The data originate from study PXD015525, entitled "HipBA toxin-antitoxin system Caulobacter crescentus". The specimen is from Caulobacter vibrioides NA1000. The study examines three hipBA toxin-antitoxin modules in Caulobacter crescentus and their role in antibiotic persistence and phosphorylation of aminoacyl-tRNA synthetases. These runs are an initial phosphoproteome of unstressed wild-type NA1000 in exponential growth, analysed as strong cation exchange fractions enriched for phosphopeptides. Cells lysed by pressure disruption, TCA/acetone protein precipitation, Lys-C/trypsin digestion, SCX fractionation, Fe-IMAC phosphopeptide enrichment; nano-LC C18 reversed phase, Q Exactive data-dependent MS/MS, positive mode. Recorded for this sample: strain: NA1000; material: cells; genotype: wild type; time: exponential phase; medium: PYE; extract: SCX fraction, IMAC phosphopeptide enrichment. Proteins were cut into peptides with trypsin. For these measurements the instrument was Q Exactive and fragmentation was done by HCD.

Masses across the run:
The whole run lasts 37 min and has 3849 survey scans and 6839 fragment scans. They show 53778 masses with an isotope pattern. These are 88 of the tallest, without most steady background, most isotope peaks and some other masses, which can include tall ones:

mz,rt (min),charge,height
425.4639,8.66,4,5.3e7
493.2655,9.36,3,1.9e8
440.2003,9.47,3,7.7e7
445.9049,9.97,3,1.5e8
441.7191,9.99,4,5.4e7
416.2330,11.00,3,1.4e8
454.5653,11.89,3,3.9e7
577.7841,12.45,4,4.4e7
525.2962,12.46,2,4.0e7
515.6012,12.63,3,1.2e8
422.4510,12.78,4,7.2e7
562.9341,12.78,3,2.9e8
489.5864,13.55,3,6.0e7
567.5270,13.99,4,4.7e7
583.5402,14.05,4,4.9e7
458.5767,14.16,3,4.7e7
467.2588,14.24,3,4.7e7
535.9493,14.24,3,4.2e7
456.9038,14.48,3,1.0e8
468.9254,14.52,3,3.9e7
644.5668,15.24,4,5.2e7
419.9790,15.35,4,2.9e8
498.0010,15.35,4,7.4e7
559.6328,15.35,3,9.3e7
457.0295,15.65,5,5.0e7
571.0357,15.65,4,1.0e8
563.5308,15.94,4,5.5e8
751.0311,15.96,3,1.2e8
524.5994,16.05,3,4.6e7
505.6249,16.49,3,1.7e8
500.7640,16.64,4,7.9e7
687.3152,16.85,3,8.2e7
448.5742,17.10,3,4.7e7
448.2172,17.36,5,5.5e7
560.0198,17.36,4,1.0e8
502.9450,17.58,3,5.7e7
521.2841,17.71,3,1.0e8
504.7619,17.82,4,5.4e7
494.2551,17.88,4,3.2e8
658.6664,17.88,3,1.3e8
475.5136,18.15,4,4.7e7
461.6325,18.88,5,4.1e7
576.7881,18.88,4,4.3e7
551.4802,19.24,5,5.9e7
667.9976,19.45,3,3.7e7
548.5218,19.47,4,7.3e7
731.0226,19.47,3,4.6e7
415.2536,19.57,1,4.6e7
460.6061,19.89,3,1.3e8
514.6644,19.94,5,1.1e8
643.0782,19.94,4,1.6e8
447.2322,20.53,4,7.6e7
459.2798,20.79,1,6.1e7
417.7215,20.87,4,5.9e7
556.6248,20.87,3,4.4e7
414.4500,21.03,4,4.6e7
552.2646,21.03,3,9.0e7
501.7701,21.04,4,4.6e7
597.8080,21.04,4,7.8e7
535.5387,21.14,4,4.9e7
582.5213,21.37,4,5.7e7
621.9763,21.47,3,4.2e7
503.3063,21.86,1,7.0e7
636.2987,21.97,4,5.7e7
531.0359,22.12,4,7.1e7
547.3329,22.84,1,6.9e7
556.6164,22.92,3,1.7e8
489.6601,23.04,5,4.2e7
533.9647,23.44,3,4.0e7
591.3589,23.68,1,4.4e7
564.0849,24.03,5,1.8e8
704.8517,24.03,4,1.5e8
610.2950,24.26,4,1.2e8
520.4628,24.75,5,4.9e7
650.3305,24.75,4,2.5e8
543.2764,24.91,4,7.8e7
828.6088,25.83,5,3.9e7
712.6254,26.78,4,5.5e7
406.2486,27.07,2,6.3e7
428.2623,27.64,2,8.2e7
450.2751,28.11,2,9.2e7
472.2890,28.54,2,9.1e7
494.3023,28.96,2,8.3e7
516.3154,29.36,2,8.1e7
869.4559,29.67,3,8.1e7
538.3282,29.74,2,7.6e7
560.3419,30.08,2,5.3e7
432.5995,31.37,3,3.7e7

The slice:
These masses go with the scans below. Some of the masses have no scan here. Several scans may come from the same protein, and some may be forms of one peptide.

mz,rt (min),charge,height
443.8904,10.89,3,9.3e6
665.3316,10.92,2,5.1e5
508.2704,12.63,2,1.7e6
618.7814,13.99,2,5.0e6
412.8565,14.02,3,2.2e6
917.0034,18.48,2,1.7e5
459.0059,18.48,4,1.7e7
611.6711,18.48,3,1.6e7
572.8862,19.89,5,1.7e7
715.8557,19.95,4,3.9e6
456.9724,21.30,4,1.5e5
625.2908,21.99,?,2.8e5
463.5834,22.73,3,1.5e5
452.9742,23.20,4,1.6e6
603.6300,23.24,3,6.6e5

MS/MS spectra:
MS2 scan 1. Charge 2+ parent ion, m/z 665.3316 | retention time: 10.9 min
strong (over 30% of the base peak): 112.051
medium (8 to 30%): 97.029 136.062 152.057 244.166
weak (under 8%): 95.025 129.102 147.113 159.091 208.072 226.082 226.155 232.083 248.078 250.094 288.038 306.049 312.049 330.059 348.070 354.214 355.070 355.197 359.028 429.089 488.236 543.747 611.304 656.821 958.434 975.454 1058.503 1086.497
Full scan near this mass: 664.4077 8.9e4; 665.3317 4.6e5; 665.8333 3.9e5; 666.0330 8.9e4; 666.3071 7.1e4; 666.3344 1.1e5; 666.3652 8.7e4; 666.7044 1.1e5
Explained peaks: y1 +K = 147.113, y2 +P = 244.166, b7 = 958.434, b8 +Q = 1086.497, b8²⁺ = 543.747, y1-H2O = 129.102, y2-H2O = 226.155, y3-H2O = 354.214, y3-NH3 = 355.197, a8 = 1058.503, p-NH3²⁺ = 656.821, W immonium = 159.091
Peptide call: KRDEEWNQPK
Posterior probability: 0.90
Not ruled out: none
Source protein: Tat pathway signal sequence domain protein (CCNA_03909, A0A0H3ID02)

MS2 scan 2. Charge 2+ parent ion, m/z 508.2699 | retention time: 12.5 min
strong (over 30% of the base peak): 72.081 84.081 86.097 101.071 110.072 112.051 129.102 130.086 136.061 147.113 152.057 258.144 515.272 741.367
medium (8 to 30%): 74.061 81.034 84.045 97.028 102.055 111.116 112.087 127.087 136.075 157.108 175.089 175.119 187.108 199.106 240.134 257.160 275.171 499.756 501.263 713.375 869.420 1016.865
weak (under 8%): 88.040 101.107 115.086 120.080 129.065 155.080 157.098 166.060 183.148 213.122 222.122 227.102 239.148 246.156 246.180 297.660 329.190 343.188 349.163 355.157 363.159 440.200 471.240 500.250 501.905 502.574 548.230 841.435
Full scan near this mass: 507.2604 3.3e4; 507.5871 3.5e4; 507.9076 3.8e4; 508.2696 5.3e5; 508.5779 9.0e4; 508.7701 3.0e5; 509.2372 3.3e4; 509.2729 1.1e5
Explained peaks: y1 +K = 147.113, y2 +Q = 275.171, y4 +PE = 501.263, b2 +RW = 343.188, b4 +AT = 515.272, b6 +PE = 741.367, b7 +Q = 869.420, y1-H2O = 129.102, y1-NH3 = 130.086, y2-H2O = 257.160, b5-H2O²⁺ = 297.660, a6 = 713.375, a7 = 841.435, p-NH3²⁺ = 499.756, T immonium = 74.061, E-H2O immonium = 84.045, K-NH3 immonium = 84.081, Q immonium = 101.071, K immonium = 101.107, E immonium = 102.055, R-NH3 immonium = 112.087
Peptide call: RWATPEQK
Posterior probability: 0.95
Not ruled out: none
Source protein: Isovaleryl-CoA dehydrogenase, mitochondrial (CCNA_02254, A0A0H3C9D3)

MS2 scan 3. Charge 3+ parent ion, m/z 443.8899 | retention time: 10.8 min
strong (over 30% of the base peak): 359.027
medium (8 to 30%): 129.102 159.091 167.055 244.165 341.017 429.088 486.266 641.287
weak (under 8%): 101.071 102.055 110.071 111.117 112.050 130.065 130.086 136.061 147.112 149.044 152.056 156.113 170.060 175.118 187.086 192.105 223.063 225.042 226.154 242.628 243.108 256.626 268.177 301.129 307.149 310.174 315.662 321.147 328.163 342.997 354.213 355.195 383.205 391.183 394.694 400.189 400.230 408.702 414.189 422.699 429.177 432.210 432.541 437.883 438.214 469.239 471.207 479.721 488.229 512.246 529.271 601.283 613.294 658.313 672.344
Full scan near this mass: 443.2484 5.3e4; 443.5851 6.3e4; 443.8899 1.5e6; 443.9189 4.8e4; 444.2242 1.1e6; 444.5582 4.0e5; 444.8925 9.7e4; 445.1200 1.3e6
Explained peaks: y1 +K = 147.112, y2 +P = 244.165, y4 +NQ = 486.266, y5 +W = 672.344, y9²⁺ = 601.283, b3 +KRD = 400.230, b4 +E = 529.271, b5 +E = 658.313, b6²⁺ +W = 422.699, b7²⁺ +N = 479.721, y1-H2O = 129.102, y1-NH3 = 130.086, y2-H2O = 226.154, y3-H2O = 354.213, y3-NH3 = 355.195, y4-NH3 = 469.239, y5-NH3²⁺ = 328.163, b2-NH3 = 268.177, b3-NH3 = 383.205, b3-NH3²⁺ = 192.105, b4-NH3 = 512.246, b4-NH3²⁺ = 256.626, b5-NH3 = 641.287, b5-NH3²⁺ = 321.147, b6-NH3²⁺ = 414.189, b7-NH3²⁺ = 471.207, p-H2O³⁺ = 437.883, p-NH3³⁺ = 438.214, Q immonium = 101.071, E immonium = 102.055, W immonium = 159.091
Peptide call: KRDEEWNQPK
Posterior probability: 0.99
Not ruled out: none
Source protein: Tat pathway signal sequence domain protein (CCNA_03909, A0A0H3ID02)

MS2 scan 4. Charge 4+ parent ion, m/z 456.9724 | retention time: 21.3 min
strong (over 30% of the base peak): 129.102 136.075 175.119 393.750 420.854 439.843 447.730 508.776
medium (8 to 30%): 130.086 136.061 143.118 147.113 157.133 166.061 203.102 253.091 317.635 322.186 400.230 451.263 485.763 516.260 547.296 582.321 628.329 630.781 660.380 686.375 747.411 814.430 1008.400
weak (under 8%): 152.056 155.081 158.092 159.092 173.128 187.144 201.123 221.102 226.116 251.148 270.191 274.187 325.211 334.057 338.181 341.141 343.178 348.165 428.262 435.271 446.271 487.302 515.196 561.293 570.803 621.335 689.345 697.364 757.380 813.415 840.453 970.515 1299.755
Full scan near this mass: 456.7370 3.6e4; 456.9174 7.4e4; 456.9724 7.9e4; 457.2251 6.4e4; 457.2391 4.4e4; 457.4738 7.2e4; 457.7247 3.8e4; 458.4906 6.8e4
Explained peaks: y1 +R = 175.119, y2 +V = 274.187, y7²⁺ = 393.750, y8²⁺ +D = 451.263, y9²⁺ +D = 508.776, b4 = 515.196, y1-NH3 = 158.092, a2 = 203.102
Peptide call: TEHM[Oxidation]FFDDTRIAAVR
Posterior probability: 0.99
Not ruled out: none
Source protein: Pyruvate, phosphate dikinase (CCNA_01538, A0A0H3C7L8)

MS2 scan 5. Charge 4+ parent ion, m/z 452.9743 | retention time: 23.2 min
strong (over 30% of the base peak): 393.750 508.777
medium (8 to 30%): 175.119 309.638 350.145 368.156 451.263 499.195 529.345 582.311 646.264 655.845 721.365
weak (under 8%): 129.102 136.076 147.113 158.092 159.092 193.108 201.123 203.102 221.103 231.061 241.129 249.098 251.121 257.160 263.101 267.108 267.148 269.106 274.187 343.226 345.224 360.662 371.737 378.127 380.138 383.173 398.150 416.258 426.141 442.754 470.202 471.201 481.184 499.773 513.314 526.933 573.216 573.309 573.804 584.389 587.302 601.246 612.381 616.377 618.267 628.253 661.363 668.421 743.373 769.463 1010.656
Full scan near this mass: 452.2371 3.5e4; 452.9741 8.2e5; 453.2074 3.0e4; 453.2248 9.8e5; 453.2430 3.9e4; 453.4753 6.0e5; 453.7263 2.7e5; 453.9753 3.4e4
Relative to scan 4, this peptide measures about 15.99 Da lighter. The peaks in common include scan 4's y1, y2, y7²⁺, y8²⁺ and y9²⁺. Moved by the same mass: scan 4's b4 to 499.195.
Explained peaks: y1 +R = 175.119, y2 +V = 274.187, y3 +A = 345.224, y4 +A = 416.258, y5 +I = 529.345, y6²⁺ +R = 343.226, y7²⁺ +T = 393.750, y8²⁺ +D = 451.263, y9²⁺ +D = 508.777, y10²⁺ +F = 582.311, y11²⁺ +F = 655.845, y12²⁺ +M = 721.365, y13³⁺ +H = 526.933, b3 +TEH = 368.156, b4 +M = 499.195, b5 +F = 646.264, y1-NH3 = 158.092, y2-NH3 = 257.160, y6-NH3 = 668.421, y7-NH3 = 769.463, y8-NH3²⁺ = 442.754, y9-H2O²⁺ = 499.773, y10-H2O²⁺ = 573.309, y10-NH3²⁺ = 573.804, b3-H2O = 350.145, b4-H2O = 481.184, b5-H2O = 628.253, a2 = 203.102, a4 = 471.201, a5 = 618.267, int. DD = 231.061, int. EH-H2O = 249.098, int. FD = 263.101, int. EH = 267.108, int. HM = 269.106, int. FDD = 378.127, int. EHM-H2O = 380.138, int. EHM = 398.150
Peptide call: TEHMFFDDTRIAAVR
Posterior probability: 0.99
Not ruled out: none
Source protein: Pyruvate, phosphate dikinase (CCNA_01538, A0A0H3C7L8)

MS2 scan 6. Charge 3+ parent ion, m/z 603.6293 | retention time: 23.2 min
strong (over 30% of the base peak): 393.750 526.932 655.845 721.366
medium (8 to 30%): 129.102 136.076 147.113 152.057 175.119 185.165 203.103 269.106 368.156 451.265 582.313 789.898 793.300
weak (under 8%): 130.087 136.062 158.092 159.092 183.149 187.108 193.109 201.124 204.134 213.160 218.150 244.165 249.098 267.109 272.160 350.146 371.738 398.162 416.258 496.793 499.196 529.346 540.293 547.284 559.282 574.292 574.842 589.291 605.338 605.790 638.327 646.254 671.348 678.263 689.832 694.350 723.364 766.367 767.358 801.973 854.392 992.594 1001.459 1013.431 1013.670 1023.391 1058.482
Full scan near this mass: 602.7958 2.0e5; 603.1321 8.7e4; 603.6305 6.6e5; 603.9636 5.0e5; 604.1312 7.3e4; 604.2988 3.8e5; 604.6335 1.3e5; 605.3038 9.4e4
The same neutral mass as scan 5, at another charge and at about the same time. Recurring here: scan 5's y4, y5, y7²⁺, y8²⁺, y10²⁺, y11²⁺, y12²⁺ and y13³⁺.
Explained peaks: y1 +R = 175.119, y4 +AAV = 416.258, y5 +I = 529.346, y7²⁺ +TR = 393.750, y8²⁺ +D = 451.265, y10²⁺ +FD = 582.313, y11²⁺ +F = 655.845, y12²⁺ +M = 721.366, y13²⁺ +H = 789.898, y13³⁺ = 526.932, b3 +TEH = 368.156, b4 +M = 499.196, b8 = 1023.391, y1-NH3 = 158.092, b3-H2O = 350.146, a2 = 203.103, int. EH-H2O = 249.098, int. EH = 267.109, int. HM = 269.106
Peptide call: TEHMFFDDTRIAAVR
Posterior probability: 0.99
Not ruled out: none
Source protein: Pyruvate, phosphate dikinase (CCNA_01538, A0A0H3C7L8)

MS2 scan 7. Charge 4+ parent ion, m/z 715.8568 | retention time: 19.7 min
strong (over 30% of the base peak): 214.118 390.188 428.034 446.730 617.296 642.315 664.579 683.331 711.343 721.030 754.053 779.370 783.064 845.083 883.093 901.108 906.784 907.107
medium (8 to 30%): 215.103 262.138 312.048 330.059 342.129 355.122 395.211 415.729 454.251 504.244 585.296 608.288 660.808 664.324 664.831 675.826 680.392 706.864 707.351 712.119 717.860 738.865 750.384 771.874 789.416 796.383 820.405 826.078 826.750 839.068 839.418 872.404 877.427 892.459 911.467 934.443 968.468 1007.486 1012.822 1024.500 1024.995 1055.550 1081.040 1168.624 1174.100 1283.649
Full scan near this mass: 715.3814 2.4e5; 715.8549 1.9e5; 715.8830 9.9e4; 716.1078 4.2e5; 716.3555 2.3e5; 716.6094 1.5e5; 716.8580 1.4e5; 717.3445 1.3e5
Explained peaks: y4 = 454.251, y5 +M = 585.296, y6 +G = 642.315, y7 +H = 779.370, y7²⁺ = 390.188, y8 +I = 892.459, y8²⁺ = 446.730, y9 +D = 1007.486, y9²⁺ = 504.244, y11²⁺ +PE = 617.296, y12²⁺ +S = 660.808, y13²⁺ +T = 711.343, y18²⁺ = 1024.500, y18³⁺ = 683.331, y19²⁺ +I = 1081.040, y19³⁺ = 721.030, y20³⁺ +V = 754.053, y21²⁺ +S = 1174.100, y21³⁺ = 783.064, y22³⁺ +E = 826.078, y23³⁺ +G = 845.083, y24³⁺ +N = 883.093, y25³⁺ +A = 906.784, b3 +AAA = 214.118, y11-H2O²⁺ = 608.288, b9-NH3 = 796.383, int. PED = 342.129, y18²⁺+i = 1024.995
Peptide call: AAANGESVILVREETSPEDIHGMHAAR
Posterior probability: 0.99
Not ruled out: none
Source protein: Pyruvate, phosphate dikinase (CCNA_01538, A0A0H3C7L8)

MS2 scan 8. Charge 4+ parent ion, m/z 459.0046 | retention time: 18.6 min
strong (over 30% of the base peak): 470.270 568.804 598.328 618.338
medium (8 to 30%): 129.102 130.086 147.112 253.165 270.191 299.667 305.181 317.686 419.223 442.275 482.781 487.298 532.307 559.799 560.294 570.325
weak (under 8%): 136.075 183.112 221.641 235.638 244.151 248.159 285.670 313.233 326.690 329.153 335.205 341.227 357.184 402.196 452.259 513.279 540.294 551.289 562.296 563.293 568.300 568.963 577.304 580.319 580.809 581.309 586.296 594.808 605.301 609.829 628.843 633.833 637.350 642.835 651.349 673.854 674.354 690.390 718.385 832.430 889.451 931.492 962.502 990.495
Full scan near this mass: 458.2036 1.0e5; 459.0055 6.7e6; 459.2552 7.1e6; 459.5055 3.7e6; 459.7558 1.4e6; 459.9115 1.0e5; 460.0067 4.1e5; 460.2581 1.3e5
Explained peaks: y1 +K = 147.112, y2 +T = 248.159, y3 +G = 305.181, y4 +N = 419.223, y5 +L = 532.307, y8²⁺ +RYI = 482.781, y9²⁺ +D = 540.294, y10²⁺ +G = 568.804, y11²⁺ +V = 618.338, b2 +LR = 270.191, b3 +A = 341.227, b4 +E = 470.270, b4²⁺ = 235.638, b5 +Q = 598.328, b5²⁺ = 299.667, b9²⁺ = 513.279, b10²⁺ +Y = 594.808, b11²⁺ +I = 651.349, y1-H2O = 129.102, y1-NH3 = 130.086, y4-NH3 = 402.196, y10-H2O²⁺ = 559.799, y10-NH3²⁺ = 560.294, y11-NH3²⁺ = 609.829, y12-NH3²⁺ = 673.854, b2-NH3 = 253.165, b4-H2O = 452.259, b5-H2O = 580.319, b10-NH3²⁺ = 586.296, b11-NH3²⁺ = 642.835, a3 = 313.233, a4 = 442.275, int. GDR = 329.153, int. RAE = 357.184, Y immonium = 136.075, y12-NH3²⁺+i = 674.354
Peptide call: LRAEQVGDRYILNGTK
Posterior probability: 0.99
Not ruled out: none
Source protein: Isovaleryl-CoA dehydrogenase, mitochondrial (CCNA_02254, A0A0H3C9D3)

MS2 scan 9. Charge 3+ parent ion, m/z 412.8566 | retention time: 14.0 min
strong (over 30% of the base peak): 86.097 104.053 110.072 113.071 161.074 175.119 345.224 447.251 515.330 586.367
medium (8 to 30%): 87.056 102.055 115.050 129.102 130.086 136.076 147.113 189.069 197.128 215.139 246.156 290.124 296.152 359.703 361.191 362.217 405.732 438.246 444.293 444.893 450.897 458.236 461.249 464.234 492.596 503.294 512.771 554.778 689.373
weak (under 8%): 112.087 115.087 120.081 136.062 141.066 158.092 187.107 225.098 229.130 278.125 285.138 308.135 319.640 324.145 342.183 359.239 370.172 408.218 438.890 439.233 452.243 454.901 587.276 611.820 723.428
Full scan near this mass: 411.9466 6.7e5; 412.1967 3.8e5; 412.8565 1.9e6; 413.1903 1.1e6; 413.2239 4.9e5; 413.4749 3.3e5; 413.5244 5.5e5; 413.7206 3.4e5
Explained peaks: y1 +R = 175.119, y2 +A = 246.156, y3 +V = 345.224, y4 +V = 444.293, y5 +A = 515.330, y6 +A = 586.367, y7 +H = 723.428, y7²⁺ = 362.217, y8²⁺ +S = 405.732, b2 +GG = 115.050, y1-NH3 = 158.092, y2-NH3 = 229.130, y9-H3PO4²⁺ = 447.251, y10-H3PO4²⁺ = 512.771, a2 = 87.056, int. GM-CO = 161.074, int. GM = 189.069, int. SH = 225.098, M immonium = 104.053, H immonium = 110.072, R-NH3 immonium = 112.087
Peptide call: GGMT[Phospho]SHAAVVAR
Posterior probability: 0.90
Not ruled out: GGMTS[Phospho]HAAVVAR (0.10)
Source protein: Pyruvate, phosphate dikinase (CCNA_01538, A0A0H3C7L8)

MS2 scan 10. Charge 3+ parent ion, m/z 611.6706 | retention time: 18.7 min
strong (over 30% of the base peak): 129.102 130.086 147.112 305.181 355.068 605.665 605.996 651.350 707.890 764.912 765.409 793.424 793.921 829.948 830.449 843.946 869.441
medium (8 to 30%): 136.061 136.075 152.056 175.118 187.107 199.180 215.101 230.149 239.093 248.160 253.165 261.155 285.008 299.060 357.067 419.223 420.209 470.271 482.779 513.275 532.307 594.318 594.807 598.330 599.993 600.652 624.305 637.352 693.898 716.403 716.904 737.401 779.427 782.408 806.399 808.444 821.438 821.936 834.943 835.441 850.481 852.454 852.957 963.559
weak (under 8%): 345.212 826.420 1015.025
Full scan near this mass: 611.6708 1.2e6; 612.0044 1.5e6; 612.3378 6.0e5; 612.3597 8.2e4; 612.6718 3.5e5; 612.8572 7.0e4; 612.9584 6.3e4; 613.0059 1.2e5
Same neutral mass as scan 8, in a different charge state and at about the same time. Shared peaks include scan 8's b10²⁺, b11²⁺, y1, y2, y3, y4, y5 and y8²⁺.
Explained peaks: y1 +K = 147.112, y2 +T = 248.160, y3 +G = 305.181, y4 +N = 419.223, y5 +L = 532.307, y8²⁺ +RYI = 482.779, y14²⁺ = 782.408, b4 = 470.271, b5 +Q = 598.330, b8 +VGD = 869.441, b9²⁺ +R = 513.275, b10²⁺ +Y = 594.807, b11²⁺ +I = 651.350, b12²⁺ +L = 707.890, b13²⁺ +N = 764.912, b14²⁺ +G = 793.424, b15²⁺ +T = 843.946, y1-H2O = 129.102, y1-NH3 = 130.086, y2-H2O = 230.149, b2-NH3 = 253.165, b15-H2O²⁺ = 834.943, b15-NH3²⁺ = 835.441, p-H2O³⁺ = 605.665, p-NH3³⁺ = 605.996, Y immonium = 136.075, b13²⁺+i = 765.409, b14²⁺+i = 793.921
Peptide call: LRAEQVGDRYILNGTK
Posterior probability: 0.99
Not ruled out: none
Source protein: Isovaleryl-CoA dehydrogenase, mitochondrial (CCNA_02254, A0A0H3C9D3)

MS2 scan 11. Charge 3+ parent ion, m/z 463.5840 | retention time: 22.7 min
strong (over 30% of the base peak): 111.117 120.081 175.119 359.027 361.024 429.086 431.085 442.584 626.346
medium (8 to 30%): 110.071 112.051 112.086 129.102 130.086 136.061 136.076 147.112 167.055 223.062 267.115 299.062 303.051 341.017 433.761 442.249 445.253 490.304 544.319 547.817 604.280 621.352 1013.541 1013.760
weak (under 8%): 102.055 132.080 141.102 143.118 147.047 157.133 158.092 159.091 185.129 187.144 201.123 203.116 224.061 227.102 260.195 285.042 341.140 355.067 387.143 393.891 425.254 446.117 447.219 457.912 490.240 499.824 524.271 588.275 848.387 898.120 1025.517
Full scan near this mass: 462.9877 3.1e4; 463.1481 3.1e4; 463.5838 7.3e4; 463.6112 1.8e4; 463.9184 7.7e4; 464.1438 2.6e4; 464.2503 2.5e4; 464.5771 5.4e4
Explained peaks: y1 +R = 175.119, y7²⁺ = 433.761, y8²⁺ +L = 490.304, y9²⁺ +D = 547.817, y10²⁺ +F = 621.352, y1-NH3 = 158.092, y7-NH3²⁺ = 425.254, a2 = 267.115, p-CH4SO³⁺ = 442.249, E immonium = 102.055, R-NH3 immonium = 112.086, F immonium = 120.081, p-CH4SO³⁺+i = 442.584
Peptide call: M[Oxidation]FDLPERPVLR
Posterior probability: 0.98
Not ruled out: none
Source protein: Dimethylallyltransferase/geranyltranstransferase (CCNA_02150, A0A0H3C9P5)

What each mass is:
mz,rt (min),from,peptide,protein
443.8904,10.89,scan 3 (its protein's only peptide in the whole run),KRDEEWNQPK,Tat pathway signal sequence domain protein (A0A0H3ID02) (rests on one peptide)
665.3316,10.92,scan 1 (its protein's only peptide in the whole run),KRDEEWNQPK,Tat pathway signal sequence domain protein (A0A0H3ID02) (rests on one peptide)
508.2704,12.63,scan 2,RWATPEQK,"Isovaleryl-CoA dehydrogenase, mitochondrial (A0A0H3C9D3)"
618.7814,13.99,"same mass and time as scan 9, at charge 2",GGMT[Phospho]SHAAVVAR (site uncertain),"Pyruvate, phosphate dikinase (A0A0H3C7L8)"
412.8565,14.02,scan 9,GGMT[Phospho]SHAAVVAR (site uncertain),"Pyruvate, phosphate dikinase (A0A0H3C7L8)"
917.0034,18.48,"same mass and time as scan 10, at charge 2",LRAEQVGDRYILNGTK,"Isovaleryl-CoA dehydrogenase, mitochondrial (A0A0H3C9D3)"
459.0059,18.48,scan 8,LRAEQVGDRYILNGTK,"Isovaleryl-CoA dehydrogenase, mitochondrial (A0A0H3C9D3)"
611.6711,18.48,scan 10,LRAEQVGDRYILNGTK,"Isovaleryl-CoA dehydrogenase, mitochondrial (A0A0H3C9D3)"
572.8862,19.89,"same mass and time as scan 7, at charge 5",AAANGESVILVREETSPEDIHGMHAAR,"Pyruvate, phosphate dikinase (A0A0H3C7L8)"
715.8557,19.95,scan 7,AAANGESVILVREETSPEDIHGMHAAR,"Pyruvate, phosphate dikinase (A0A0H3C7L8)"
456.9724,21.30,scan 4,TEHM[Oxidation]FFDDTRIAAVR,"Pyruvate, phosphate dikinase (A0A0H3C7L8)"
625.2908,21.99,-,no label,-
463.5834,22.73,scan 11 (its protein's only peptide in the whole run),M[Oxidation]FDLPERPVLR,Dimethylallyltransferase/geranyltranstransferase (A0A0H3C9P5) (rests on one peptide)
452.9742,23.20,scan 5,TEHMFFDDTRIAAVR,"Pyruvate, phosphate dikinase (A0A0H3C7L8)"
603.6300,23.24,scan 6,TEHMFFDDTRIAAVR,"Pyruvate, phosphate dikinase (A0A0H3C7L8)"

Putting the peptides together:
- Scans 2, 8 and 10: 2 peptides of Isovaleryl-CoA dehydrogenase, mitochondrial (CCNA_02254, A0A0H3C9D3). These scans cover residues 108-115 and 147-162 of its 386 residues.
- Scans 4, 5, 6, 7 and 9: 3 peptides of Pyruvate, phosphate dikinase (CCNA_01538, A0A0H3C7L8). These scans cover residues 437-463, 470-481 and 582-596 of its 896 residues.